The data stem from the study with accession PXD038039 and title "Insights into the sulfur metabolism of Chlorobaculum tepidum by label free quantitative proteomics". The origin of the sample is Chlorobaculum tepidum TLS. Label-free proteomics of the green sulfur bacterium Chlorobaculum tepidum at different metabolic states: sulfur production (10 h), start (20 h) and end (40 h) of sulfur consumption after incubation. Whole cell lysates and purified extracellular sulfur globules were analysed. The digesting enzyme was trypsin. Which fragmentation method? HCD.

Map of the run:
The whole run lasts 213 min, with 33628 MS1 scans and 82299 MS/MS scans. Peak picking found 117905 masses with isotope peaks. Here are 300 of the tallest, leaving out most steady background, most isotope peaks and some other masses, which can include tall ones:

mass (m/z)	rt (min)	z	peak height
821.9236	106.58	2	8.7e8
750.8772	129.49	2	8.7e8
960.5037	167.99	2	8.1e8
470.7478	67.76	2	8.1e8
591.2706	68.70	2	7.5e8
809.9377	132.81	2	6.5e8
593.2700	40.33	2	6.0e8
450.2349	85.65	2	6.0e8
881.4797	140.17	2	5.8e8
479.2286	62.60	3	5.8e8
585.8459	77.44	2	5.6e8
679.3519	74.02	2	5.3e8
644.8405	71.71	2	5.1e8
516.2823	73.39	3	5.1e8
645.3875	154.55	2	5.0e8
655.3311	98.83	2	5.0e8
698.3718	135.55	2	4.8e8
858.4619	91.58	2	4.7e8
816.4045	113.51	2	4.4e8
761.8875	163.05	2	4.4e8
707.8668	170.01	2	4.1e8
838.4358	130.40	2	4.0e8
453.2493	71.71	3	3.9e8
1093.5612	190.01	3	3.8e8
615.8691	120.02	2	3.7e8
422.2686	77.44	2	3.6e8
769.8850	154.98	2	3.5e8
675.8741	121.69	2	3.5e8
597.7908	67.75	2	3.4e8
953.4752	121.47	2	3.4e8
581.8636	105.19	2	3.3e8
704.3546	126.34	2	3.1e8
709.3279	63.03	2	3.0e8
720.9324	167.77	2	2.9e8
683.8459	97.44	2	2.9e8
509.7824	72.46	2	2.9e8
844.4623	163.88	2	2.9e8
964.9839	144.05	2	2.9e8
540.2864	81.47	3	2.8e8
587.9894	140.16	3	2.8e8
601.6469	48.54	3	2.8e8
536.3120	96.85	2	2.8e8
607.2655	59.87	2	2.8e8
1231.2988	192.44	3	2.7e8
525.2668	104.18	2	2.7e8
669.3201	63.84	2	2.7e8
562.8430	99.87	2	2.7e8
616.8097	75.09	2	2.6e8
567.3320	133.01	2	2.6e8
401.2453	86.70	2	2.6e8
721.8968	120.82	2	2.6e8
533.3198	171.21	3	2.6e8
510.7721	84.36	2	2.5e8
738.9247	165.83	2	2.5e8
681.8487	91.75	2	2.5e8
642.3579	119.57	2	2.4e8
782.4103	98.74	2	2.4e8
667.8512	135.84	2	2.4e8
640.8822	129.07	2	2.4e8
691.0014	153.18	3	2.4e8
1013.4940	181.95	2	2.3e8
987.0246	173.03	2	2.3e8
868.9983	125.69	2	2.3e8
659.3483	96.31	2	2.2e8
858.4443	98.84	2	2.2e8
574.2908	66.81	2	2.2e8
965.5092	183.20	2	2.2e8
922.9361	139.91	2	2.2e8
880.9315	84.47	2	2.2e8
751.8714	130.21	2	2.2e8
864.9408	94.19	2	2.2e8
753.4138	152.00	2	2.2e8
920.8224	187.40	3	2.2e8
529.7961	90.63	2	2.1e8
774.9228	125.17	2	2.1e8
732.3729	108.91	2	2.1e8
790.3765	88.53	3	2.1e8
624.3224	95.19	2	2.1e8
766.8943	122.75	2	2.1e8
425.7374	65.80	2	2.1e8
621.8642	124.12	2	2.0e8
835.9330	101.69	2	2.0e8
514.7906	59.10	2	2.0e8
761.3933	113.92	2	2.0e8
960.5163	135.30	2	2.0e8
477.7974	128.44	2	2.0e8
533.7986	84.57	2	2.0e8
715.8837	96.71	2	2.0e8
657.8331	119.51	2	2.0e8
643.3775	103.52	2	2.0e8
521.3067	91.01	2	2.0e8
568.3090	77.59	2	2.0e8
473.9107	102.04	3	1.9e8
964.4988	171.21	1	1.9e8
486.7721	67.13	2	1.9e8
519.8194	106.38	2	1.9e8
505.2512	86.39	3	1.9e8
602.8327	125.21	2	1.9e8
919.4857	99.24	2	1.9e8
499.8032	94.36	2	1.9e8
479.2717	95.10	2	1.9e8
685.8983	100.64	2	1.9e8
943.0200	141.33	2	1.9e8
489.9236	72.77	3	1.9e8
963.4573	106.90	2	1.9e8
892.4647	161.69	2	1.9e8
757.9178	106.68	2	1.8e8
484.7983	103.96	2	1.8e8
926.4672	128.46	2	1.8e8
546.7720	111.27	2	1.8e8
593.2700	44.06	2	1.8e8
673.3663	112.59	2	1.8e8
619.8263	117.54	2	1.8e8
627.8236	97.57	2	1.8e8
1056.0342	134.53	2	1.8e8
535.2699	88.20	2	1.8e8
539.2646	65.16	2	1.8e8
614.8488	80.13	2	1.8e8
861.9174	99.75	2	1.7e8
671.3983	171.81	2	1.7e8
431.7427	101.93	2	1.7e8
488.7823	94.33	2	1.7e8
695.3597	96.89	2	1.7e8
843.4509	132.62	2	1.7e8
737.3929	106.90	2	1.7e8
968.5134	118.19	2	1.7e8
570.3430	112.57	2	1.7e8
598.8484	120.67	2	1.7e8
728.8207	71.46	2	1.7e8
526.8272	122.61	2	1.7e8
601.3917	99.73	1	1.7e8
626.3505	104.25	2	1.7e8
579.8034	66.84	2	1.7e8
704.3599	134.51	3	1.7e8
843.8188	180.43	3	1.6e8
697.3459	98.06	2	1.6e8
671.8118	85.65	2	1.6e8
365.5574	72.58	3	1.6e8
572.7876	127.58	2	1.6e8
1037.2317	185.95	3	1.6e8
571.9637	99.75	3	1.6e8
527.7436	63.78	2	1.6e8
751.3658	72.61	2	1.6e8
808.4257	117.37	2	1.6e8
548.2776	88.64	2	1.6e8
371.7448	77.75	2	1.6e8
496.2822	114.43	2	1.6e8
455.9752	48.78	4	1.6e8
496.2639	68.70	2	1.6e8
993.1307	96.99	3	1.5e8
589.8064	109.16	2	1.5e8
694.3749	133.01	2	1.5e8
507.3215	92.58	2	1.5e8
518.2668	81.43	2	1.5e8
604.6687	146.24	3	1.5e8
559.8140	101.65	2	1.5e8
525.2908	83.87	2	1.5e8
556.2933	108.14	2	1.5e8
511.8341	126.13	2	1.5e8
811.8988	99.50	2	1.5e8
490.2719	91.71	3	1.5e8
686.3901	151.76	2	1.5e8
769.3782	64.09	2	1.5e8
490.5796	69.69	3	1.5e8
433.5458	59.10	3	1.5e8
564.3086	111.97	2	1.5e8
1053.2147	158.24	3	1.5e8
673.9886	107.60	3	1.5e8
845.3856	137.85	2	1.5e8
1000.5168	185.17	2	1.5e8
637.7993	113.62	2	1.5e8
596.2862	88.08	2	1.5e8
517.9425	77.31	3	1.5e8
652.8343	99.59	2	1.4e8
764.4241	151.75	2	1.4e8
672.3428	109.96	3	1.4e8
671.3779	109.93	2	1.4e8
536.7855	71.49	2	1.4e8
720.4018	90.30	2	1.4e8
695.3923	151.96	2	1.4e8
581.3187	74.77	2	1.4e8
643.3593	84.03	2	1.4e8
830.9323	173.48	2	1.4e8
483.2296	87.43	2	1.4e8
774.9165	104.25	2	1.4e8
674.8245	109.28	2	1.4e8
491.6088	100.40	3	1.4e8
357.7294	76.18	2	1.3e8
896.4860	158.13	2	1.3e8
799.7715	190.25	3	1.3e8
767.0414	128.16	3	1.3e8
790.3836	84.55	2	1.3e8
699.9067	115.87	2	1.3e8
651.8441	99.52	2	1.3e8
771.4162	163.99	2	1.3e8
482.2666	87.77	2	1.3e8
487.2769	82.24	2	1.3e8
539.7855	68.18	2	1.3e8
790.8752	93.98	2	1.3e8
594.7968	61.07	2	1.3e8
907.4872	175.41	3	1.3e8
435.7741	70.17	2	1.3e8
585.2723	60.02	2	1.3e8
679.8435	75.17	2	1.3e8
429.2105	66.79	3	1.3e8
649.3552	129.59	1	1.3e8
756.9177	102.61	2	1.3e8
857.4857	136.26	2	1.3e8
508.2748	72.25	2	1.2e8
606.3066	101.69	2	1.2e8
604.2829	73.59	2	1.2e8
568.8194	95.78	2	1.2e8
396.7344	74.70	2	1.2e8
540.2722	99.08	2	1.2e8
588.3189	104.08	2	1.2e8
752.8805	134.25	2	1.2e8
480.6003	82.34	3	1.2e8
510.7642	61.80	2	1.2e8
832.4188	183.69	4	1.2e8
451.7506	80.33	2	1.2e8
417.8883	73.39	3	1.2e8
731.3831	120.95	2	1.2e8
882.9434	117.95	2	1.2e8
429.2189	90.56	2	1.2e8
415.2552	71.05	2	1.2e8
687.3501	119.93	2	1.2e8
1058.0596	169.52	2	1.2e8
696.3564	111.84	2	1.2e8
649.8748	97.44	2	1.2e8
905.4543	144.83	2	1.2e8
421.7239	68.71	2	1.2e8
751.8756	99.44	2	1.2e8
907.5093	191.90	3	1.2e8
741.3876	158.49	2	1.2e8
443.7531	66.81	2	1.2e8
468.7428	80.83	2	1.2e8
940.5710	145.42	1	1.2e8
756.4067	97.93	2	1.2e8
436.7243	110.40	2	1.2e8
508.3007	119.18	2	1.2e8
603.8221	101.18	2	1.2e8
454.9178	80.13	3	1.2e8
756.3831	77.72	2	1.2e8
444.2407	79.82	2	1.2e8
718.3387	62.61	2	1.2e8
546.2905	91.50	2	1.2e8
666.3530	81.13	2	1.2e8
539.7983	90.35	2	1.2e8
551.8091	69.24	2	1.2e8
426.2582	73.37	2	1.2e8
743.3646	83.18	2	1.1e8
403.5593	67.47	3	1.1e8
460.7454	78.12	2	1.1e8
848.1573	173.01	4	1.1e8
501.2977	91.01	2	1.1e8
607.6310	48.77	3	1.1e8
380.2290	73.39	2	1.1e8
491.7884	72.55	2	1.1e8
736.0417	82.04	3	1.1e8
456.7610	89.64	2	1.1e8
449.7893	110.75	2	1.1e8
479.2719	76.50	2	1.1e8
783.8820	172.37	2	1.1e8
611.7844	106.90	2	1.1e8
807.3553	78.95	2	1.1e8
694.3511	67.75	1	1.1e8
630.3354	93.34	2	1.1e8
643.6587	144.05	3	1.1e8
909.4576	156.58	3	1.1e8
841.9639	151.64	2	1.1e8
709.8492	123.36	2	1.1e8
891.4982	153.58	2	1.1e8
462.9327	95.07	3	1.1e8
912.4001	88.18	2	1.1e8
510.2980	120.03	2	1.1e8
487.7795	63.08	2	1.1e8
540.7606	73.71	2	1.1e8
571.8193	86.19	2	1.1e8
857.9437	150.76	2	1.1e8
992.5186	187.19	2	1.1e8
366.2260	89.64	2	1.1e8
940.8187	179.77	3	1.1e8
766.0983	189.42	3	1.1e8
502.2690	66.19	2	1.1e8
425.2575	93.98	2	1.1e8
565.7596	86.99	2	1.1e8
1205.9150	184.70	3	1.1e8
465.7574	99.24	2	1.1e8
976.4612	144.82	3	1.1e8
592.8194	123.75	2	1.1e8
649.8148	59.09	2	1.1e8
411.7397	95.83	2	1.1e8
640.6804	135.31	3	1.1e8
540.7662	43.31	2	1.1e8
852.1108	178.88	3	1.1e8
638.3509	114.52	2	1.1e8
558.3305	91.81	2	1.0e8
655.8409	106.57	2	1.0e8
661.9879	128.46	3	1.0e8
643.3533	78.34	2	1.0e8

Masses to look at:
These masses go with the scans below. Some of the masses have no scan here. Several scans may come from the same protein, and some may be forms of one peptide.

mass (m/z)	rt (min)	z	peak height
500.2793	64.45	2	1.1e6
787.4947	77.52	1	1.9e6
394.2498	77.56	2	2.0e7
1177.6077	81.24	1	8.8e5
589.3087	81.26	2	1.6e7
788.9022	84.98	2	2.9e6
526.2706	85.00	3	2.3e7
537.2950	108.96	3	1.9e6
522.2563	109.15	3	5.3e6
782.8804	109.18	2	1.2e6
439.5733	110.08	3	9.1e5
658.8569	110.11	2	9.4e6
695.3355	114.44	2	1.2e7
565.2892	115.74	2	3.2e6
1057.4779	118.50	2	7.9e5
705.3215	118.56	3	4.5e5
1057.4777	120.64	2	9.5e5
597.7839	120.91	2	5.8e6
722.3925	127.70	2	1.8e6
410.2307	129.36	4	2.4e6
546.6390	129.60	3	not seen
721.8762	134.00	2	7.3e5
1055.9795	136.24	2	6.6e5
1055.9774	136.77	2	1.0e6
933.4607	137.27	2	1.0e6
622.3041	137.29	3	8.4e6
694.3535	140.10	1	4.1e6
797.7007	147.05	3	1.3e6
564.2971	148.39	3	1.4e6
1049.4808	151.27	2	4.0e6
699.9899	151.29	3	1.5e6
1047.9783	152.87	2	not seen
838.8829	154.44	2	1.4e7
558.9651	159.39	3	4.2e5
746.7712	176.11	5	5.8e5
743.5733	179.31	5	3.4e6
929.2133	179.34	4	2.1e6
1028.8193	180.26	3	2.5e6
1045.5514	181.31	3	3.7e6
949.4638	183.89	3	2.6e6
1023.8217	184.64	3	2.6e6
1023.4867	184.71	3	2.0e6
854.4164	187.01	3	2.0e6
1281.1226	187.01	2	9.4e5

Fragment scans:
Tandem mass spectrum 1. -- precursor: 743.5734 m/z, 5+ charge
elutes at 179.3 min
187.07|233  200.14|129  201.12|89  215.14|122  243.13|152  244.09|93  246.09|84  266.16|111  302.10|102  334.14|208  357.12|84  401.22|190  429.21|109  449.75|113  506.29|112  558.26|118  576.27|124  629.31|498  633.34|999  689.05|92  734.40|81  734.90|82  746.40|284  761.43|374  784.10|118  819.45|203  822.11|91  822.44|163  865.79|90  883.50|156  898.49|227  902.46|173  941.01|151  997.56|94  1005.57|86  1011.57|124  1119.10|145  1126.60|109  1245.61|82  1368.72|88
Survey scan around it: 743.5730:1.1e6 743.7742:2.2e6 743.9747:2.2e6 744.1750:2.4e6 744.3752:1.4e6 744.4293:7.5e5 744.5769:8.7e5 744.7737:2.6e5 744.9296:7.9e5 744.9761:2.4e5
Best match: EGFIEIDGEEMNLGDALDKGLVELDLHKPFVDR (very strong, 99%)
Interpreted peaks:
187.07  b2
215.14  int. IE-CO
243.13  int. IE
244.09  int. GDA
246.09  int. MN
266.16  int. HK
302.10  int. DGE
334.14  b3
429.21  b4-H2O
449.75  y7 2+
506.29  y8 2+
558.26  b5-H2O
576.27  b5
633.34  y5
689.05  y18 3+
734.40  y12 2+
734.90  y12 2+ iso1
746.40  y20 3+
761.43  y6
784.10  y21 3+
819.45  y14 2+
822.11  y22 3+
822.44  y22 3+ iso1
865.79  y23 3+
883.50  y15 2+
898.49  y7
941.01  y16 2+
997.56  y17 2+
1011.57  y8
1119.10  y20 2+
1126.60  y9
1368.72  y11

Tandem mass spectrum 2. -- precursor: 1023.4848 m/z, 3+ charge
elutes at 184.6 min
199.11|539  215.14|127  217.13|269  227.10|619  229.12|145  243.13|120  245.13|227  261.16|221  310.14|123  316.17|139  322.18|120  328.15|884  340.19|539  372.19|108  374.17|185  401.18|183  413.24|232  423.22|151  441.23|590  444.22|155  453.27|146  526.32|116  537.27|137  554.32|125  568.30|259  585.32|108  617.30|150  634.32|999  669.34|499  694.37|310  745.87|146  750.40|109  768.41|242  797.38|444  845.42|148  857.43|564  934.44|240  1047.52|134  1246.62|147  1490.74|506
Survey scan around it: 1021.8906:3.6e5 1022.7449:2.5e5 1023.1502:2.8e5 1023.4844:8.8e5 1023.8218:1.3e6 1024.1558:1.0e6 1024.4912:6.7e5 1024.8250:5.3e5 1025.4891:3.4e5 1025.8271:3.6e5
Best match: TPELIDVWFDSGSMPFAQLHYPFENK (very strong, 99%)
Interpreted peaks:
199.11  b2
215.14  int. EL-CO
217.13  int. PF-CO
227.10  int. PE
229.12  int. ID
243.13  int. EL
245.13  int. PF
261.16  y2
310.14  b3-H2O
316.17  int. PFA
322.18  int. PEL-H2O
328.15  b3
340.19  int. PEL
372.19  y3-H2O
374.17  int. PFE
401.18  int. DVW
413.24  a4
423.22  b4-H2O
441.23  b4
444.22  int. PFAQ
453.27  int. PELI
526.32  a5
537.27  y4
554.32  b5
568.30  int. PELID
617.30  y5-NH3
634.32  y5
669.34  b6
694.37  int. PFAQLH
745.87  y12 2+
750.40  b7-H2O
768.41  b7
797.38  y6
934.44  y7
1047.52  y8
1246.62  y10
1490.74  y12

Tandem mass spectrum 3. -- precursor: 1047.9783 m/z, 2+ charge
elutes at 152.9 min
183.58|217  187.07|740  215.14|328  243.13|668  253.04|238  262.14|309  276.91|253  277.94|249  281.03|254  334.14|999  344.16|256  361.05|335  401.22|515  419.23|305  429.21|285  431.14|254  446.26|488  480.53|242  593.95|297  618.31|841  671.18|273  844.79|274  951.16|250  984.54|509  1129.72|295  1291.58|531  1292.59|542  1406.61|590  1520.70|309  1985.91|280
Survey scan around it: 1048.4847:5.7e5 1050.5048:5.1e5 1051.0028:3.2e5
Best match: EGFIEIDGEEMNLGDALDK (strong, 90%)
Interpreted peaks:
187.07  b2
215.14  int. IE-CO
243.13  int. IE
262.14  y2
334.14  b3
429.21  b4-H2O
431.14  int. DGEE
446.26  y4
618.31  y6
1291.58  y12
1292.59  y12 iso1
1406.61  y13

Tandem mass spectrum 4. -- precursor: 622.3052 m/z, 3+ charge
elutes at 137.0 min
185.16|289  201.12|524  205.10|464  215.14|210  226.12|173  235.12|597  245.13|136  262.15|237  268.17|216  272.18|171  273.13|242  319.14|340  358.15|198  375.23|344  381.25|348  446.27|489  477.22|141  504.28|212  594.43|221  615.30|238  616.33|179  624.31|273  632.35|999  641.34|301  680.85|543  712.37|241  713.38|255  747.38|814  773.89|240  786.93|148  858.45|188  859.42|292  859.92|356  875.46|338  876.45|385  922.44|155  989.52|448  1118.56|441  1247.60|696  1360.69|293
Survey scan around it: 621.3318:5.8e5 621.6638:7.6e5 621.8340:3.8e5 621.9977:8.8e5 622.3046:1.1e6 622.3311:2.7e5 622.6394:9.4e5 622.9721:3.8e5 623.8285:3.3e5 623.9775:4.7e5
Best match: FGNWLEENKDWALSR (very strong, 99%)
Interpreted peaks:
201.12  int. LS
205.10  b2
245.13  y2-NH3
262.15  y2
319.14  b3
358.15  int. GNW
375.23  y3
446.27  y4
615.30  y10-H2O 2+
624.31  y10 2+
632.35  y5
680.85  y11 2+
747.38  y6
773.89  y12 2+
858.45  y7-NH3
859.42  y14 2+
859.92  y14 2+ iso1
989.52  y8
1118.56  y9
1247.60  y10
1360.69  y11

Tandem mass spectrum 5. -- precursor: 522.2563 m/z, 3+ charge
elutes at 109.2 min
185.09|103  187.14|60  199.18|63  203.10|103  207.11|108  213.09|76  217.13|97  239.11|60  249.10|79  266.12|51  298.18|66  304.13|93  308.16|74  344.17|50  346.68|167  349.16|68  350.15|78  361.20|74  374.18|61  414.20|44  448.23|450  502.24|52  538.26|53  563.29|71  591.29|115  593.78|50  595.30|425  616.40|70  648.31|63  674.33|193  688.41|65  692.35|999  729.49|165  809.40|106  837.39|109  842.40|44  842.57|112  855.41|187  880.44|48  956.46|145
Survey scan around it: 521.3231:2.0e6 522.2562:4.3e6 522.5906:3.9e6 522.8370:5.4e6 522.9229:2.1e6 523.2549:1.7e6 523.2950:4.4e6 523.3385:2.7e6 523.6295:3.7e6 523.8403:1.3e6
Best match: ETIQHTYPFSWR (very strong, 99%)
Interpreted peaks:
203.10  a2
213.09  b2-H2O
239.11  int. HT
266.12  int. QH
344.17  y2-NH3
346.68  y5 2+
361.20  y2
448.23  y3
538.26  y8-H2O 2+
591.29  b5-H2O
593.78  b10-H2O 2+
595.30  y4
692.35  y5
855.41  y6
956.46  y7

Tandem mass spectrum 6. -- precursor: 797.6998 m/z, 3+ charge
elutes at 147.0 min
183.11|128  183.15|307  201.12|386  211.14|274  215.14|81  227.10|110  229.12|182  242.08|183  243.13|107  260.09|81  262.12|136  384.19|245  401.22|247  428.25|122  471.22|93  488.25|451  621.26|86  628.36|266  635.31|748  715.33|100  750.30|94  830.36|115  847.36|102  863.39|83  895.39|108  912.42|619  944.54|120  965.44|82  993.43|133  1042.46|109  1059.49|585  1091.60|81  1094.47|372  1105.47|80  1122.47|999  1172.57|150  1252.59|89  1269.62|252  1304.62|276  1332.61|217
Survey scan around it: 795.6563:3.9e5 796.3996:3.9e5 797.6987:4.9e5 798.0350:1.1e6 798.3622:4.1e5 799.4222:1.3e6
Best match: GSDLEGRDYEPLFNYFSPER (very strong, 99%)
Interpreted peaks:
183.15  int. PL-CO
201.12  int. DL-CO
211.14  int. PL
215.14  int. LE-CO
227.10  int. EP
229.12  int. DL
242.08  b3-H2O
243.13  int. LE
260.09  b3
262.12  int. FN
384.19  y3-NH3
401.22  y3
471.22  y4-NH3
488.25  y4
635.31  y5
715.33  b7
830.36  b8
895.39  y7-NH3
912.42  y7
965.44  a9
993.43  b9
1042.46  y8-NH3
1059.49  y8
1094.47  a10
1122.47  b10
1172.57  y9
1252.59  y10-NH3
1269.62  y10
1304.62  a12
1332.61  b12

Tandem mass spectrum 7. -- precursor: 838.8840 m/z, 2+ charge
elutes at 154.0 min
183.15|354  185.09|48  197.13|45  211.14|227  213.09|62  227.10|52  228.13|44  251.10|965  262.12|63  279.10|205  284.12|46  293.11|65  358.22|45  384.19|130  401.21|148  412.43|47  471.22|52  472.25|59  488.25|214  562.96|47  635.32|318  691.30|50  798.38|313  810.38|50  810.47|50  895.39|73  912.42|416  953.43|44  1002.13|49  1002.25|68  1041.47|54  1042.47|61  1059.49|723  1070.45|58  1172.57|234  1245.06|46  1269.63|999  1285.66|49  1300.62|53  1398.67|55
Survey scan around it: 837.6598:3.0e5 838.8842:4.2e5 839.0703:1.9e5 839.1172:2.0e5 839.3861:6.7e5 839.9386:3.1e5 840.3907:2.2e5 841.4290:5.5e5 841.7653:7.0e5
Relative to scan 6, the neutral mass is about 714.32 Da lighter. The peaks in common include scan 6's y3, y4, y5, y7, y8, y9 and y10. Shifted by that mass: scan 6's b9 to 279.10 (b2 here).
Best match: DYEPLFNYFSPER (very strong, 99%)
Interpreted peaks:
183.15  int. PL-CO
185.09  int. SP
211.14  int. PL
227.10  int. EP
251.10  a2
262.12  int. FN
279.10  b2
293.11  int. YE
358.22  int. PLF
384.19  y3-NH3
401.21  y3
471.22  y4-NH3
472.25  int. PLFN
488.25  y4
635.32  y5
798.38  y6
895.39  y7-NH3
912.42  y7
1041.47  y8-H2O
1059.49  y8
1172.57  y9
1269.63  y10
1398.67  y11

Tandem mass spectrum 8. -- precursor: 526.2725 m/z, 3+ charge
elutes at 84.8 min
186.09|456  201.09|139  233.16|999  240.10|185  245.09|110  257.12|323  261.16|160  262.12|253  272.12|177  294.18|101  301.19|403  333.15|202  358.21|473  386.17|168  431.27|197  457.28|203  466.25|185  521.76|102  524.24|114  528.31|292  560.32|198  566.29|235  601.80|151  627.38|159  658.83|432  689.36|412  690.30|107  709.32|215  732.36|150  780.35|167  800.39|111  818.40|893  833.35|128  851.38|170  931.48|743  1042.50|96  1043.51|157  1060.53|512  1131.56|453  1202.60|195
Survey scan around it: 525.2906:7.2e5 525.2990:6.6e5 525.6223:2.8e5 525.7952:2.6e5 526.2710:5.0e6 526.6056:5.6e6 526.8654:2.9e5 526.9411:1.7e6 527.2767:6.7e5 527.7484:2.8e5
Best match: LFNAAEIEEEQRK (very strong, 99%)
Interpreted peaks:
186.09  int. NA
201.09  int. AE
233.16  a2
257.12  int. NAA
261.16  b2
262.12  int. FN
272.12  int. AAE
333.15  int. FNA
386.17  int. NAAE
431.27  y3
466.25  y7 2+
521.76  y8-H2O 2+
560.32  y4
566.29  y9 2+
601.80  y10 2+
658.83  y11 2+
689.36  y5
732.36  y12 2+
800.39  y6-H2O
818.40  y6
931.48  y7
1043.51  y8-NH3
1060.53  y8
1131.56  y9
1202.60  y10

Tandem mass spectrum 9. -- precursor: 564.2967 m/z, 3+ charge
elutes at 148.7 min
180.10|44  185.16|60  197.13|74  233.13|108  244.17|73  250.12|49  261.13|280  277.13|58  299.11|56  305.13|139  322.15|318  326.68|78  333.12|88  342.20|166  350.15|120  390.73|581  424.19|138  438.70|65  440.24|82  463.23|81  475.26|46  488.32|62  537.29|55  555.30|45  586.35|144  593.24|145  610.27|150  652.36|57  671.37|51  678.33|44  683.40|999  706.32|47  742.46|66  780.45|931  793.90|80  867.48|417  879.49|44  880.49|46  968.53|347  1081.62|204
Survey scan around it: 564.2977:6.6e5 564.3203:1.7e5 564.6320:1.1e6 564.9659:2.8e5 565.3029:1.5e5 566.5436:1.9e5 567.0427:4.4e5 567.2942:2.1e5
Best match: WYLM[Oxidation]ITSPPWRPK (very strong, 99%)
Interpreted peaks:
233.13  int. LM[Oxidation]-CO
244.17  y2
261.13  int. LM[Oxidation]
322.15  a2
342.20  y5 2+
350.15  b2
390.73  y6 2+
424.19  int. YLM[Oxidation]
440.24  int. PWR
463.23  b3
475.26  int. LM[Oxidation]IT
537.29  int. PPWR
586.35  y4
610.27  b4
671.37  y11 2+
683.40  y5
780.45  y6
867.48  y7
968.53  y8
1081.62  y9

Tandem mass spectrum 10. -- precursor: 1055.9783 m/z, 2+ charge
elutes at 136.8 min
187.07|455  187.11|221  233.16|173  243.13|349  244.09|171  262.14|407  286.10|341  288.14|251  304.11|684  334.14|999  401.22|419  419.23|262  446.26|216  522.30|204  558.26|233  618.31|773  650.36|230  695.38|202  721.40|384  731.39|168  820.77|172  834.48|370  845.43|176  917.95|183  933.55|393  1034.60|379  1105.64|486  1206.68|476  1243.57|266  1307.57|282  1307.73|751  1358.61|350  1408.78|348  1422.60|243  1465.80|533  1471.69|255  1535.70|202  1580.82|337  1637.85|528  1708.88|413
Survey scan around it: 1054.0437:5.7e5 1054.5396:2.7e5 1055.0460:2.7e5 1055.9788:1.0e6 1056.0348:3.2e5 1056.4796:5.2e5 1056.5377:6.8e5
Relative to scan 3, the neutral mass is about 16.00 Da heavier. The peaks in common include scan 3's b2, b3, y2, y4 and y6. Moved by the same mass: that scan's y12 to 1307.57, y13 to 1422.60.
Best match: EGFIEIDGEEM[Oxidation]NLGDALDK (very strong, 99%)
Interpreted peaks:
187.07  b2
244.09  int. GDA
262.14  y2
334.14  b3
446.26  y4
558.26  b5-H2O
618.31  y6
731.39  y7
845.43  y8
1243.57  y12-CH4SO
1307.57  y12
1358.61  y13-CH4SO
1422.60  y13
1471.69  y14-CH4SO
1535.70  y14
Likely interfering peptide: TSDVAGDGTTTATVLAQAIYR (2+), giving b3 304.11, y4 522.30, y5 650.36, y6 721.40, y7 834.48, y8 933.55, y9 1034.60, y10 1105.64, y11 1206.68, y12 1307.73, y13 1408.78, y14 1465.80, y15 1580.82, y16 1637.85, y17 1708.88

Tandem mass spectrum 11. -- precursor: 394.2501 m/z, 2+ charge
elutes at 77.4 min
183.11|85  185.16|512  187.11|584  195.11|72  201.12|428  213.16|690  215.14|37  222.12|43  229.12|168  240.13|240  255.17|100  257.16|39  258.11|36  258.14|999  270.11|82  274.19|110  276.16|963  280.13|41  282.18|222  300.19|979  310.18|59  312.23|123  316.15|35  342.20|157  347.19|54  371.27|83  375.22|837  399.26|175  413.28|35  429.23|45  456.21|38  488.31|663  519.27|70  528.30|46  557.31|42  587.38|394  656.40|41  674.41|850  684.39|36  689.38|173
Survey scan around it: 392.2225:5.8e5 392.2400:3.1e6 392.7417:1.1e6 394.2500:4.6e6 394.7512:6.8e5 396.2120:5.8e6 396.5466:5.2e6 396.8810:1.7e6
Best match: LSVLVEK (very strong, 99%)
Interpreted peaks:
183.11  b2-H2O
185.16  int. VL-CO
187.11  int. SV
201.12  b2
213.16  int. VL
229.12  int. VE
258.14  y2-H2O
276.16  y2
282.18  b3-H2O
300.19  b3
312.23  int. VLV
342.20  int. LVE
375.22  y3
399.26  int. SVLV
413.28  b4
488.31  y4
587.38  y5
656.40  y6-H2O
674.41  y6

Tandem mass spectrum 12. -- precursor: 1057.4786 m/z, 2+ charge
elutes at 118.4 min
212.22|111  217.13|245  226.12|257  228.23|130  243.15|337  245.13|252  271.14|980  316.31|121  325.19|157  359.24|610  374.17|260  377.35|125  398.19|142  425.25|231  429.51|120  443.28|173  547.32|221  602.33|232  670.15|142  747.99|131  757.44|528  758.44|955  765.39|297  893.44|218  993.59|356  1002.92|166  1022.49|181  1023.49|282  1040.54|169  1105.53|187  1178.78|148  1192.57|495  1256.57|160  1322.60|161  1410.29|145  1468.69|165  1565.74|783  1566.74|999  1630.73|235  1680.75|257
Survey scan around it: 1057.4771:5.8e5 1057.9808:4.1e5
Best match: GNVVDPFESM[Oxidation]EQYGADAIR (strong, 90%)
Interpreted peaks:
243.15  a3
271.14  b3
359.24  y3
374.17  int. PFE
602.33  y6
765.39  y7
893.44  y8
1022.49  y9
1105.53  y10-CH4SO
1192.57  y11-CH4SO
1256.57  y11
1565.74  y14-CH4SO
1566.74  y14-CH4SO iso1
1680.75  y15-CH4SO

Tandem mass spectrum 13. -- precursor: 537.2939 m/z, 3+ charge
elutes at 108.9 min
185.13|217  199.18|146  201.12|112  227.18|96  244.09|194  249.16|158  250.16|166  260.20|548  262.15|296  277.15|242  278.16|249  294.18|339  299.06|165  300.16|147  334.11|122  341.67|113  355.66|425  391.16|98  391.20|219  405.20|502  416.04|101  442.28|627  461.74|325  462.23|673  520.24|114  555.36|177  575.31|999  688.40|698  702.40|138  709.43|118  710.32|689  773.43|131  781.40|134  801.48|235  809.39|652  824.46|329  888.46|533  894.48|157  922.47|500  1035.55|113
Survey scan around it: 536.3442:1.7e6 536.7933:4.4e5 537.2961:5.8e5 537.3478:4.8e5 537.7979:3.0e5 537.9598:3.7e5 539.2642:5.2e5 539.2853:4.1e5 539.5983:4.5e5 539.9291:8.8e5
Best match: HRETGEVLILAESR (very strong, 99%)
Interpreted peaks:
199.18  int. LI-CO
227.18  int. LI
262.15  y2
355.66  b6 2+
405.20  b7 2+
461.74  b8 2+
462.23  y4
575.31  y5
688.40  y6
710.32  b6
781.40  a7
801.48  y7
809.39  b7
894.48  a8
922.47  b8
1035.55  b9
Likely interfering peptide: AIDAM[Oxidation]IPIGR (2+), giving b2 185.13, b3 300.16, y4 442.28, y5 555.36, y6 702.40, y7 773.43, y8 888.46

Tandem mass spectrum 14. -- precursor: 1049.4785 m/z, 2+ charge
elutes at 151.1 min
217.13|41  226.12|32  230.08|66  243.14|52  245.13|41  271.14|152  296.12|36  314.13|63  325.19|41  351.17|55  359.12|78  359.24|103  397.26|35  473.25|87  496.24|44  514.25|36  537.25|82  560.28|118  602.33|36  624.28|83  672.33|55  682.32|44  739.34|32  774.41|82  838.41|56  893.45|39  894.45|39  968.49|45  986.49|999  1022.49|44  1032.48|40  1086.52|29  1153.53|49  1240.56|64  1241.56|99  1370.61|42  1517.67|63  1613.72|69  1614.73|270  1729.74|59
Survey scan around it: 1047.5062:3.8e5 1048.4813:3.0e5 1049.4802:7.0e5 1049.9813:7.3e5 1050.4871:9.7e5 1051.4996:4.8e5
Against scan 12, this peptide measures about 16.00 Da lighter. The peaks in common include that scan's b3, y3, y6, y8 and y9. Moved by the same mass: that scan's y11 to 1240.56.
Best match: GNVVDPFESMEQYGADAIR (strong, 90%)
Interpreted peaks:
243.14  a3
271.14  b3
359.24  y3
602.33  y6
893.45  y8
894.45  y8 iso1
1022.49  y9
1153.53  y10
1240.56  y11
1613.72  y14

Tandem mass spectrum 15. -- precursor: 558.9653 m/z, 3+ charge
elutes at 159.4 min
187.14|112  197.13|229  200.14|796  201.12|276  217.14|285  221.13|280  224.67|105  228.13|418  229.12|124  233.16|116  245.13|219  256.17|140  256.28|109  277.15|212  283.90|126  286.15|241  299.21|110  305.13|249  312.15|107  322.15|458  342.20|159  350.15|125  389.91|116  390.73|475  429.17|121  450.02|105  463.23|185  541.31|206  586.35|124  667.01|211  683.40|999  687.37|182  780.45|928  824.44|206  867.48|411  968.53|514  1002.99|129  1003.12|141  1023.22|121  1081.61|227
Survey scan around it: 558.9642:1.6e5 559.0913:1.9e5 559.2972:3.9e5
Compared with scan 9, this peptide measures about 15.99 Da lighter. Recurring here: scan 9's y4, y5, y5 2+, y6, y6 2+, y7, y8 and y9.
Best match: WYLMITSPPWRPK (very strong, 99%)
Interpreted peaks:
217.14  int. LM-CO
245.13  int. LM
277.15  int. YL
322.15  a2
342.20  y5 2+
350.15  b2
390.73  y6 2+
463.23  b3
541.31  y9 2+
586.35  y4
683.40  y5
780.45  y6
867.48  y7
968.53  y8
1081.61  y9

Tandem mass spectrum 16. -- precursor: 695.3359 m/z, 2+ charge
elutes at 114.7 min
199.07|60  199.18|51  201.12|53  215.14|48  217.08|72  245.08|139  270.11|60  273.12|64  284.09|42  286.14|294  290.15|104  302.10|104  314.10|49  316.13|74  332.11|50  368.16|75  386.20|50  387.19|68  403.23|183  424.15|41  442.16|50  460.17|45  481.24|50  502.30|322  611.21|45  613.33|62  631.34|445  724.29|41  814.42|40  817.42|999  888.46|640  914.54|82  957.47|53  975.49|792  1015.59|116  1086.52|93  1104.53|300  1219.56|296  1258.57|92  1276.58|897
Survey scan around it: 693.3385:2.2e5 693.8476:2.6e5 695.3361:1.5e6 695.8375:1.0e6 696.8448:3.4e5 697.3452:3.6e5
Best match: IGDESAWEVIDR (very strong, 99%)
Interpreted peaks:
199.07  int. ES-H2O
217.08  int. ES
245.08  int. DE
273.12  y2-NH3
284.09  int. GDE-H2O
286.14  b3
290.15  y2
302.10  int. GDE
314.10  int. DES-H2O
316.13  int. WE
332.11  int. DES
386.20  y3-NH3
403.23  y3
502.30  y4
613.33  y5-H2O
631.34  y5
817.42  y6
888.46  y7
957.47  y8-H2O
975.49  y8
1086.52  y9-H2O
1104.53  y9
1219.56  y10
1258.57  y11-H2O
1276.58  y11

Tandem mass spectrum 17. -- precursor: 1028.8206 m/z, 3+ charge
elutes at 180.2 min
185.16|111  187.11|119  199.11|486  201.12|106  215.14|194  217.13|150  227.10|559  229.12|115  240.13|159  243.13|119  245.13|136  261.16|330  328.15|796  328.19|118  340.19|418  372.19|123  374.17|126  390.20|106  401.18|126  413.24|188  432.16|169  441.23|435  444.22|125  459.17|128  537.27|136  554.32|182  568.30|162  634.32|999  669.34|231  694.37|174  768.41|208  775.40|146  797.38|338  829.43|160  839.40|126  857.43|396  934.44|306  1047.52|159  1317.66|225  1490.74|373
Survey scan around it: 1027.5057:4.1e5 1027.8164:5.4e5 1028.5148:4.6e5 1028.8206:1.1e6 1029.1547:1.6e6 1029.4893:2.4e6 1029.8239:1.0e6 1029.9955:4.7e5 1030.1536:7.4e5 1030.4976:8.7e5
Relative to scan 2, the neutral mass is about 16.01 Da heavier. Recurring here: scan 2's b7, y2, y4, y5, y6, y7, y8 and y12.
Best match: TPELIDVWFDSGSM[Oxidation]PFAQLHYPFENK (very strong, 99%)
Interpreted peaks:
199.11  b2
201.12  int. ID-CO
215.14  int. EL-CO
217.13  int. PF-CO
227.10  int. PE
229.12  int. ID
243.13  int. EL
245.13  int. PF
261.16  y2
328.15  b3
328.19  int. IDV
340.19  int. PEL
372.19  y3-H2O
374.17  int. PFE
390.20  y3
401.18  int. DVW
413.24  a4
441.23  b4
444.22  int. PFAQ
537.27  y4
554.32  b5
568.30  int. PELID
634.32  y5
669.34  b6
694.37  int. PFAQLH
768.41  b7
797.38  y6
934.44  y7
1047.52  y8
1490.74  y12

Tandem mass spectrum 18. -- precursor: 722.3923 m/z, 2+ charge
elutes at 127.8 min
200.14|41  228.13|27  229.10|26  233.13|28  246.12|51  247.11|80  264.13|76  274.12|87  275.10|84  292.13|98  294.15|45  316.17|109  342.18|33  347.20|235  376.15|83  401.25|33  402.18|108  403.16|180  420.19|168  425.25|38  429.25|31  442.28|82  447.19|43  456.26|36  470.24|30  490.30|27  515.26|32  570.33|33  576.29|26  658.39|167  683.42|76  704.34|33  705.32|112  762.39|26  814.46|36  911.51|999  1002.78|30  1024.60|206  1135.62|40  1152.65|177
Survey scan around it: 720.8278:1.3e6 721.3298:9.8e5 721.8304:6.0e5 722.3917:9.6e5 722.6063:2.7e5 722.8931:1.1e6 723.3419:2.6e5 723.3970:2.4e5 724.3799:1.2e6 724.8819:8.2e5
Best match: QYQLPMLQPVAR (very strong, 99%)
Interpreted peaks:
229.10  int. PM
264.13  a2
274.12  b2-H2O
275.10  b2-NH3
292.13  b2
342.18  int. LPM
402.18  b3-H2O
403.16  b3-NH3
420.19  b3
425.25  y4-NH3
442.28  y4
456.26  y8 2+
470.24  int. QLPM
515.26  b4-H2O
570.33  y5
683.42  y6
814.46  y7
911.51  y8
1024.60  y9
1135.62  y10-NH3
1152.65  y10

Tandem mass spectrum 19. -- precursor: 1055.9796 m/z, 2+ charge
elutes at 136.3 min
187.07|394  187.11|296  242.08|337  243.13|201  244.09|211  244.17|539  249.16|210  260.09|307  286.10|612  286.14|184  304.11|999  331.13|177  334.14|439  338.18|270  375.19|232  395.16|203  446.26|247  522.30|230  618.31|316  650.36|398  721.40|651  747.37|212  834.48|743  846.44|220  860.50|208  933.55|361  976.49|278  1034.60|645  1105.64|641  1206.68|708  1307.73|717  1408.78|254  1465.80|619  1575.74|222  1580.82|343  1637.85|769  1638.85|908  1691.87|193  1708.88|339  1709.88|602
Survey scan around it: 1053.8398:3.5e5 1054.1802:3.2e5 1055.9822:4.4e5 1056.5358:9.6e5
The same precursor as scan 10. Recurring here: scan 10's b2, b3, y4 and y6.
Best match: EGFIEIDGEEM[Oxidation]NLGDALDK (weak, 60%); something else (weak, 40%)
Interpreted peaks:
187.07  b2
334.14  b3
446.26  y4
618.31  y6
Likely interfering peptide: TSDVAGDGTTTATVLAQAIYR (2+), giving b3 304.11, y2 338.18, y4 522.30, y5 650.36, y6 721.40, y7 834.48, y8 933.55, y9 1034.60, y10 1105.64, y11 1206.68, y12 1307.73, y13 1408.78, y14 1465.80, y15 1580.82, y16 1637.85, y17 1708.88

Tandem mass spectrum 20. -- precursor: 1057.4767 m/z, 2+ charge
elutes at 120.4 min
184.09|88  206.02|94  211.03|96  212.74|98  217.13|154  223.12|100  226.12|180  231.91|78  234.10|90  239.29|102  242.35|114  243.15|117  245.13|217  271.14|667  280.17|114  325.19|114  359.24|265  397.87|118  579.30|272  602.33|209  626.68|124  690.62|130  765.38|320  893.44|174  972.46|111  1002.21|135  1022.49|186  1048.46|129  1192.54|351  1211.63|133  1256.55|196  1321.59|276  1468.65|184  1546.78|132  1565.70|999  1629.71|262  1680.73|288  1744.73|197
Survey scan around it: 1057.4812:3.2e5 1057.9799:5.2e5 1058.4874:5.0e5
Same precursor as scan 12, but 2 min later. Recurring here: scan 12's b3, y3, y6, y7, y8, y9 and y11.
Best match: GNVVDPFESM[Oxidation]EQYGADAIR (very strong, 99%)
Interpreted peaks:
243.15  a3
271.14  b3
359.24  y3
602.33  y6
765.38  y7
893.44  y8
1022.49  y9
1048.46  prec-H2O 2+
1192.54  y11-CH4SO
1256.55  y11
1321.59  y12-CH4SO
1468.65  y13-CH4SO
1629.71  y14
1680.73  y15-CH4SO
1744.73  y15

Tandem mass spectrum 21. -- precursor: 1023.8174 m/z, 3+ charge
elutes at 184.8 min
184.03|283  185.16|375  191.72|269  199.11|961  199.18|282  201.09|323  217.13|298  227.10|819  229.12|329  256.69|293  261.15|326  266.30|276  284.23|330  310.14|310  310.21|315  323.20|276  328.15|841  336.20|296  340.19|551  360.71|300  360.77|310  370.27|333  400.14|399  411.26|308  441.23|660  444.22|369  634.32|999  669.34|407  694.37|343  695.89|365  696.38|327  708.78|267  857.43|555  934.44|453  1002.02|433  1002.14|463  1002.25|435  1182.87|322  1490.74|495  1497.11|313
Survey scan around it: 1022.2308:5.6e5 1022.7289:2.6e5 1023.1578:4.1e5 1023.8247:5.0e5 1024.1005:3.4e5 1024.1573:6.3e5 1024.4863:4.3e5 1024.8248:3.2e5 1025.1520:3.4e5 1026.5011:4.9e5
Best match: TPELIDVWFDSGSMPFAQLHYPFENK with an M+1 precursor (strong, 90%)
Interpreted peaks:
199.11  b2
261.15  y2
310.14  b3-H2O
328.15  b3
340.19  int. PEL
441.23  b4
444.22  int. PFAQ
634.32  y5
669.34  b6
694.37  int. PFAQLH
934.44  y7
1490.74  y12

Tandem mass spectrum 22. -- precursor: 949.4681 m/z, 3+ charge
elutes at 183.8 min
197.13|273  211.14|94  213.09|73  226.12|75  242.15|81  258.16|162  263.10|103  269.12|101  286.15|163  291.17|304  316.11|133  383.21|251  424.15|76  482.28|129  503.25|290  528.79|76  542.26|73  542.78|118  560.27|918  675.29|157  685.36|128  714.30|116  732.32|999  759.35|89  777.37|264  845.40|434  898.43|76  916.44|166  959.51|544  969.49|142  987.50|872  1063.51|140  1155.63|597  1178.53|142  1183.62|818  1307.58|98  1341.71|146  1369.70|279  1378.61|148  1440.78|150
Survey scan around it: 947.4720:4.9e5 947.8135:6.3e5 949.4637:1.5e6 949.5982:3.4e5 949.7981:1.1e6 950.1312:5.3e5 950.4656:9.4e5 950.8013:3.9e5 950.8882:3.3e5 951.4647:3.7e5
Best match: ERFWGTPLPVWVAEDFAIGDGPDSGK (very strong, 99%)
Interpreted peaks:
197.13  int. PV
211.14  int. PL
213.09  int. PD
242.15  int. AIG
258.16  a2
263.10  int. DF
269.12  b2-NH3
286.15  b2
291.17  y3
316.11  int. AED
383.21  int. PVW
482.28  int. PVWV
503.25  y5
542.26  y6-H2O
542.78  b9 2+
560.27  y6
675.29  y7
685.36  b11 2+
714.30  y8-H2O
732.32  y8
759.35  b6-H2O
777.37  b6
845.40  y9
898.43  y10-H2O
916.44  y10
959.51  a8
969.49  b8-H2O
987.50  b8
1063.51  y11
1155.63  a10
1178.53  y12
1183.62  b10
1307.58  y13
1341.71  a11
1369.70  b11
1378.61  y14

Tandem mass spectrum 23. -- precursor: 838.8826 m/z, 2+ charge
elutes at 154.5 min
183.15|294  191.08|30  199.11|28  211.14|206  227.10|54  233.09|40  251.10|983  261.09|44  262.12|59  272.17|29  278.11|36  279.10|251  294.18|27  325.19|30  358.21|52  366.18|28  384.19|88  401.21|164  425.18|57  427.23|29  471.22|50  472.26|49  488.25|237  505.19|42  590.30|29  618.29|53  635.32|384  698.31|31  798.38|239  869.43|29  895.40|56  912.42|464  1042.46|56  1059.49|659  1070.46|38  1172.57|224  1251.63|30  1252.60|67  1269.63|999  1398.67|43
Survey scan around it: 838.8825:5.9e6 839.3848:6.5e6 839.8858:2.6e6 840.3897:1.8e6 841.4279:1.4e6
Same precursor as scan 7. Shared peaks include scan 7's y4, y5, y6, y7, y8, y9, y10 and y11.
Best match: DYEPLFNYFSPER (very strong, 99%)
Interpreted peaks:
183.15  int. PL-CO
199.11  int. EP-CO
211.14  int. PL
227.10  int. EP
251.10  a2
261.09  b2-H2O
262.12  int. FN
278.11  int. NY
279.10  b2
358.21  int. PLF
384.19  y3-NH3
401.21  y3
425.18  int. FNY
471.22  y4-NH3
472.26  int. PLFN
488.25  y4
505.19  b4
635.32  y5
798.38  y6
895.40  y7-NH3
912.42  y7
1042.46  b8
1059.49  y8
1172.57  y9
1252.60  y10-NH3
1269.63  y10
1398.67  y11

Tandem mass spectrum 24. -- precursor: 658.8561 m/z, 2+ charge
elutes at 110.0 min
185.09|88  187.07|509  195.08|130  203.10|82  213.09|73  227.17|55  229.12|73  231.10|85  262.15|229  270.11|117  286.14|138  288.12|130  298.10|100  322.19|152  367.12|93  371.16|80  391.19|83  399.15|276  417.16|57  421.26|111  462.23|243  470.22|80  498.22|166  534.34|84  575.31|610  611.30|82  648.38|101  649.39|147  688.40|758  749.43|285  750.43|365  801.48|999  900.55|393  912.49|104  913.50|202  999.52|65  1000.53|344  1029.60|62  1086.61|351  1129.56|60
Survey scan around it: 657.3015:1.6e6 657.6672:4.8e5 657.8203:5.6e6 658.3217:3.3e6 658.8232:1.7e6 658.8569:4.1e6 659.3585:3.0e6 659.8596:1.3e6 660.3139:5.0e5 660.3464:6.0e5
Relative to scan 13, this peptide measures about 293.16 Da lighter. Shared peaks include that scan's y2, y4, y5, y6 and y7. Shifted by that mass: scan 13's b6 to 417.16 (b4 here).
Best match: ETGEVLILAESR (very strong, 99%)
Interpreted peaks:
203.10  a2
213.09  b2-H2O
227.17  int. LI
229.12  int. EV
231.10  b2
262.15  y2
270.11  b3-H2O
286.14  int. GEV
288.12  b3
391.19  y3
399.15  b4-H2O
417.16  b4
462.23  y4
498.22  b5-H2O
575.31  y5
611.30  b6-H2O
688.40  y6
801.48  y7
900.55  y8
1029.60  y9
1086.61  y10
Likely interfering peptide: EGESYTNLVFR (2+), giving b2 187.07, y2 322.19, y3 421.26, y4 534.34, y5 648.38, y6 749.43, y7 912.49, y8 999.52

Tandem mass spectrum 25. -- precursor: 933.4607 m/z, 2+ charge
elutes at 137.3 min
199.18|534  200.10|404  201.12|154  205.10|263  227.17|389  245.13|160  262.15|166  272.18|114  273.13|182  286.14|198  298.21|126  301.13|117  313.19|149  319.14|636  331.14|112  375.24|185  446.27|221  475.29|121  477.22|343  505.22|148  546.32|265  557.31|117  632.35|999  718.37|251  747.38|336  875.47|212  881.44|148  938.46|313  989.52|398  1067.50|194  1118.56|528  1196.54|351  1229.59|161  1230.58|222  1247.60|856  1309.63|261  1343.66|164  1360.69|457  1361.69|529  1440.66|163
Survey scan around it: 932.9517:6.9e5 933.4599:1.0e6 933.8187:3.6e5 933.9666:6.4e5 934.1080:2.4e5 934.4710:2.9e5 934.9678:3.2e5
Best match: FGNWLEENKDWALSR with an M+1 precursor (strong, 90%)
Interpreted peaks:
201.12  int. LS
205.10  b2
262.15  y2
301.13  b3-H2O
319.14  b3
375.24  y3
446.27  y4
477.22  a4
505.22  b4
632.35  y5
747.38  y6
875.47  y7
989.52  y8
1118.56  y9
1229.59  y10-H2O
1230.58  y10-NH3
1247.60  y10
1343.66  y11-NH3
1360.69  y11
1361.69  y11 iso1

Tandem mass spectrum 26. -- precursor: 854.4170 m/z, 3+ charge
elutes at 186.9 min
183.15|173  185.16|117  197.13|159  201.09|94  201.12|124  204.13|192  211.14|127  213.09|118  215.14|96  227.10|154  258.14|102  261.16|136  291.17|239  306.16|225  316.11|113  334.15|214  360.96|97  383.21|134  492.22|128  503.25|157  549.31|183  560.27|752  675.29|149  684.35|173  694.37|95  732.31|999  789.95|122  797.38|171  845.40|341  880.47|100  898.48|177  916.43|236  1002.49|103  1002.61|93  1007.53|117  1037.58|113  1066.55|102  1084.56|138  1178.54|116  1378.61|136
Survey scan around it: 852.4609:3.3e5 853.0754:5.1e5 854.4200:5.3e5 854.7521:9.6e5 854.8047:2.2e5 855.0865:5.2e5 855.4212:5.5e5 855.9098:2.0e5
Compared with scan 22, the neutral mass is about 285.15 Da lighter. Recurring here: scan 22's y5, y6, y7, y8, y9, y10, y12 and y14. Shifted by that mass: that scan's b6 to 492.22 (b4 here), b10 to 898.48 (b8 here), b11 to 1084.56 (b9 here).
Best match: FWGTPLPVWVAEDFAIGDGPDSGK (very strong, 99%)
Interpreted peaks:
183.15  int. PL-CO
197.13  int. PV
201.09  int. AE
204.13  y2
211.14  int. PL
213.09  int. PD
291.17  y3
306.16  a2
316.11  int. AED
334.15  b2
383.21  int. PVW
492.22  b4
503.25  y5
560.27  y6
675.29  y7
684.35  b6-H2O
732.31  y8
845.40  y9
880.47  b8-H2O
898.48  b8
916.43  y10
1066.55  b9-H2O
1084.56  b9
1178.54  y12
1378.61  y14

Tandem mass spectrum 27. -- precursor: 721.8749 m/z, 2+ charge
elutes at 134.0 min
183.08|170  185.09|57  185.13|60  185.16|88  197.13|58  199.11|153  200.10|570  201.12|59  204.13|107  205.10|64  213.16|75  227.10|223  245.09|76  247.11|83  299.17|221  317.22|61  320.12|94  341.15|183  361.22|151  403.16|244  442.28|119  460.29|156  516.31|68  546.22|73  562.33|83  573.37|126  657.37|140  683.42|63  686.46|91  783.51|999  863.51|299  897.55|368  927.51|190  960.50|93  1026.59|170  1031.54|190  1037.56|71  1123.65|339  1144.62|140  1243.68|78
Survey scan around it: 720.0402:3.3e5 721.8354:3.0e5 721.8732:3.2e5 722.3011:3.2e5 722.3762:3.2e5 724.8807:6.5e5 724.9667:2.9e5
Best match: [Gln->pyro-Glu]-QYQLPM[Oxidation]LQPVAR (strong, 90%)
Interpreted peaks:
247.11  a2
403.16  b3
442.28  y4
683.42  y6
863.51  y8-CH4SO
927.51  y8

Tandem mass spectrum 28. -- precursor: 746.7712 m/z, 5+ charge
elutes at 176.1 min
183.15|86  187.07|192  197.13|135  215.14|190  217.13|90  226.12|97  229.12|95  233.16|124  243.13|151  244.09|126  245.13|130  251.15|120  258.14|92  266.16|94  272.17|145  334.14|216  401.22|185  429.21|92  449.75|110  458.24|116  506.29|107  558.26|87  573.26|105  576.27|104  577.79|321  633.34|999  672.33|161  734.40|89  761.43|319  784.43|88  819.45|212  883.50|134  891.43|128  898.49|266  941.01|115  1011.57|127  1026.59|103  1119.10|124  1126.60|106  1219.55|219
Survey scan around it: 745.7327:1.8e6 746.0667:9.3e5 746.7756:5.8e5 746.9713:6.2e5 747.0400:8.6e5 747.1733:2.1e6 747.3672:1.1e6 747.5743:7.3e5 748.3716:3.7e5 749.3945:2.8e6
Relative to scan 1, the neutral mass is about 15.99 Da heavier. Recurring here: that scan's y8, y8 2+, y9, y12 2+, y14 2+, y15 2+, y16 2+ and y20 2+.
Best match: EGFIEIDGEEM[Oxidation]NLGDALDKGLVELDLHKPFVDR (strong, 90%)
Interpreted peaks:
187.07  b2
215.14  int. IE-CO
217.13  int. PF-CO
229.12  int. ID
243.13  int. IE
244.09  int. GDA
245.13  int. PF
251.15  int. LH
266.16  int. HK
334.14  b3
429.21  b4-H2O
449.75  y7 2+
506.29  y8 2+
558.26  b5-H2O
576.27  b5
633.34  y5
734.40  y12 2+
761.43  y6
819.45  y14 2+
883.50  y15 2+
898.49  y7
941.01  y16 2+
1011.57  y8
1119.10  y20 2+
1126.60  y9

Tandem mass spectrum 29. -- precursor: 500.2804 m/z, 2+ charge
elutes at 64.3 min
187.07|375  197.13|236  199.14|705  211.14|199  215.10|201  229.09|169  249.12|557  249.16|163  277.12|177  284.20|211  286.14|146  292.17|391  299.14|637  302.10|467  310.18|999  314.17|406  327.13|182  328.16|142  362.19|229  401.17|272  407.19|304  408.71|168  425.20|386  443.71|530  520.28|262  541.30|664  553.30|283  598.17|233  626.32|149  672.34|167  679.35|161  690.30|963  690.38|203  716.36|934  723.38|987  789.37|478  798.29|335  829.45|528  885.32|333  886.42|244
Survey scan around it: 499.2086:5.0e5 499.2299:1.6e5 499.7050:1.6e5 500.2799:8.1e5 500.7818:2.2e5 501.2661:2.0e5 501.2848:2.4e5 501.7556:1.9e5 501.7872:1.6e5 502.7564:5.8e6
Best match: GLIYKDYK (very strong, 99%)
Interpreted peaks:
284.20  b3
292.17  y2-H2O
310.18  y2
407.19  y3-H2O
425.20  y3
520.28  int. IYKD
553.30  y4
690.38  b6
716.36  y5
829.45  y6

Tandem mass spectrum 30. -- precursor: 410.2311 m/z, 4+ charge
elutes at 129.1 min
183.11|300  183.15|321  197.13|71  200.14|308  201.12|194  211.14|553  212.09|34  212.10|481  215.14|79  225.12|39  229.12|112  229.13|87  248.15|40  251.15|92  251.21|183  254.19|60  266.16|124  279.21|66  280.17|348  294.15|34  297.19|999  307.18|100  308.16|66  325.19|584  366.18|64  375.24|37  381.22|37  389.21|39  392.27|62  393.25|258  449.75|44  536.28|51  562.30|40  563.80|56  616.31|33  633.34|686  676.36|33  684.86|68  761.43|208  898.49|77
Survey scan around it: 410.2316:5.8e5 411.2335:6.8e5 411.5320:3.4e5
Against scan 1, the neutral mass is about 2075.94 Da lighter. The peaks in common include that scan's y5, y6, y7 and y7 2+.
Best match: GLVELDLHKPFVDR (very strong, 99%)
Interpreted peaks:
381.22  y6 2+
389.21  y3
449.75  y7 2+
536.28  y4
563.80  y9 2+
616.31  y5-NH3
633.34  y5
684.86  y11 2+
761.43  y6
898.49  y7

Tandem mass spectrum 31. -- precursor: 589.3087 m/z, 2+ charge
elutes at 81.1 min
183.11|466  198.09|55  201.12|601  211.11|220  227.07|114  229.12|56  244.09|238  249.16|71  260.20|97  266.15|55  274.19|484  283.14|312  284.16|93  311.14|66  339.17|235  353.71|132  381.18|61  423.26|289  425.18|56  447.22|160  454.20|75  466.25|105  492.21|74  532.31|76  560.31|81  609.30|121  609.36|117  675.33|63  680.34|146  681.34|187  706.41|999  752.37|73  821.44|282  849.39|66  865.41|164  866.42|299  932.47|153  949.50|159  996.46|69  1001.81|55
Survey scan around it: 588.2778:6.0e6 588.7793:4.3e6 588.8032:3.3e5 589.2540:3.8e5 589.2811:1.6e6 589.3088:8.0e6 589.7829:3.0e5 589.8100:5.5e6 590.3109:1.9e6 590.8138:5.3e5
Best match: EVQDPSVYIK (very strong, 99%)
Interpreted peaks:
201.12  a2
211.11  b2-H2O
229.12  b2
244.09  int. QD
260.20  y2
266.15  int. PSV-H2O
284.16  int. PSV
339.17  b3-H2O
353.71  y6 2+
423.26  y3
447.22  int. PSVY
454.20  b4-H2O
466.25  y8-H2O 2+
560.31  int. PSVYI
609.36  y5
706.41  y6
821.44  y7
932.47  y8-NH3
949.50  y8
Likely interfering peptide: YFNAAGYDVR (2+), giving y2 274.19, b2 311.14, b3 425.18, y5 609.30, y6 680.34, y8 865.41

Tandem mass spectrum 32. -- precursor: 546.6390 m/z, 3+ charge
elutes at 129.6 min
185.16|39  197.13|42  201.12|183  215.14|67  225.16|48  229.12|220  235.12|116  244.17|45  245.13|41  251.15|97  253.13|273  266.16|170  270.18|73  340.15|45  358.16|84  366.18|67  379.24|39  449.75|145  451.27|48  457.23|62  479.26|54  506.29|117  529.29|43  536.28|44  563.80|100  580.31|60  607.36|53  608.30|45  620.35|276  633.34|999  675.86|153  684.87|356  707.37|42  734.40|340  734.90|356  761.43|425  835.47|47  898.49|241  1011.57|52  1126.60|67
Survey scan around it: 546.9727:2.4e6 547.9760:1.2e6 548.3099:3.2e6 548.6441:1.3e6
Same neutral mass as scan 30, in a different charge state. Recurring here: scan 30's y4, y5, y6, y7, y7 2+, y9 2+ and y11 2+.
Best match: GLVELDLHKPFVDR (very strong, 99%)
Interpreted peaks:
201.12  int. VE-CO
229.12  int. VE
245.13  int. PF
251.15  int. LH
266.16  int. HK
270.18  b3
340.15  int. ELD-H2O
358.16  int. ELD
366.18  int. DLH
379.24  int. LHK
449.75  y7 2+
457.23  int. VELD
479.26  int. LDLH
506.29  y8 2+
536.28  y4
563.80  y9 2+
620.35  y10 2+
633.34  y5
675.86  y11-H2O 2+
684.87  y11 2+
734.40  y12 2+
734.90  y12 2+ iso1
761.43  y6
898.49  y7
1011.57  y8
1126.60  y9

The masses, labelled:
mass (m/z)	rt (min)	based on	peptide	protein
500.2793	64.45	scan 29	GLIYKDYK	ileS
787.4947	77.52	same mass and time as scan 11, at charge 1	LSVLVEK	ileS
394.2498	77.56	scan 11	LSVLVEK	ileS
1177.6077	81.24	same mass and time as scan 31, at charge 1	EVQDPSVYIK	ileS
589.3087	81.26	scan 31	EVQDPSVYIK	ileS
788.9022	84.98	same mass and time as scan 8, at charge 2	LFNAAEIEEEQRK	ileS
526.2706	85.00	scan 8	LFNAAEIEEEQRK	ileS
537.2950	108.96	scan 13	HRETGEVLILAESR	ileS
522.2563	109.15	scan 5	ETIQHTYPFSWR	ileS
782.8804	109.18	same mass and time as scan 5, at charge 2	ETIQHTYPFSWR	ileS
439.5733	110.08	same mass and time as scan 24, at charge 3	ETGEVLILAESR	ileS
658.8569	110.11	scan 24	ETGEVLILAESR	ileS
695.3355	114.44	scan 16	IGDESAWEVIDR	ileS
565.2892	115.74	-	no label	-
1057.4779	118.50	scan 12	GNVVDPFESM[Oxidation]EQYGADAIR	ileS
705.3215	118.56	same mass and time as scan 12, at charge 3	GNVVDPFESM[Oxidation]EQYGADAIR	ileS
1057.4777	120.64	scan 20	GNVVDPFESM[Oxidation]EQYGADAIR	ileS
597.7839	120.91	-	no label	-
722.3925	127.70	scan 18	QYQLPMLQPVAR	ileS
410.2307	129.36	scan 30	GLVELDLHKPFVDR	ileS
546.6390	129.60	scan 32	GLVELDLHKPFVDR	ileS
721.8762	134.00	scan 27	[Gln->pyro-Glu]-QYQLPM[Oxidation]LQPVAR	ileS
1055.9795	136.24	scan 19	EGFIEIDGEEM[Oxidation]NLGDALDK (uncertain)	ileS, if the peptide is right
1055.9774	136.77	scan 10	EGFIEIDGEEM[Oxidation]NLGDALDK	ileS
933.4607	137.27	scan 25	FGNWLEENKDWALSR with an M+1 precursor	ileS
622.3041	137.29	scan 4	FGNWLEENKDWALSR	ileS
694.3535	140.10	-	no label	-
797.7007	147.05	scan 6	GSDLEGRDYEPLFNYFSPER	ileS
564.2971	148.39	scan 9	WYLM[Oxidation]ITSPPWRPK	ileS
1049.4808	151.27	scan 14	GNVVDPFESMEQYGADAIR	ileS
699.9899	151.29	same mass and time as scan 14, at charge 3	GNVVDPFESMEQYGADAIR	ileS
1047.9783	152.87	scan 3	EGFIEIDGEEMNLGDALDK	ileS
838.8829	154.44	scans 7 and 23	DYEPLFNYFSPER	ileS
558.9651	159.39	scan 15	WYLMITSPPWRPK	ileS
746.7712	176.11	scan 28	EGFIEIDGEEM[Oxidation]NLGDALDKGLVELDLHKPFVDR	ileS
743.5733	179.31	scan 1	EGFIEIDGEEMNLGDALDKGLVELDLHKPFVDR	ileS
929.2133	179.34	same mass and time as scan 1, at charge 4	EGFIEIDGEEMNLGDALDKGLVELDLHKPFVDR	ileS
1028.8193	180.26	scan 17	TPELIDVWFDSGSM[Oxidation]PFAQLHYPFENK	ileS
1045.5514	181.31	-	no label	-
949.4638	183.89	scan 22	ERFWGTPLPVWVAEDFAIGDGPDSGK	ileS
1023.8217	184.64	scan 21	TPELIDVWFDSGSMPFAQLHYPFENK with an M+1 precursor	ileS
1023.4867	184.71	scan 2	TPELIDVWFDSGSMPFAQLHYPFENK	ileS
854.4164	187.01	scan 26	FWGTPLPVWVAEDFAIGDGPDSGK	ileS
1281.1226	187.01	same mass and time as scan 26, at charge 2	FWGTPLPVWVAEDFAIGDGPDSGK	ileS

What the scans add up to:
- Scans 1, 2, 3, 4, 5, 6, 7, 8, 9, 10, 11, 12, 13, 14, 15, 16, 17, 18, 20, 21, 22, 23, 24, 25, 26, 27, 28, 29, 30, 31 and 32: 20 peptides of Isoleucine--tRNA ligase (ileS, Q8KFL5). These scans cover residues 177-184, 207-216, 255-287, 290-309, 345-356, 393-404, 447-487, 499-531, 544-569 and 630-674 of its 1084 residues. Scan 19 may belong here too.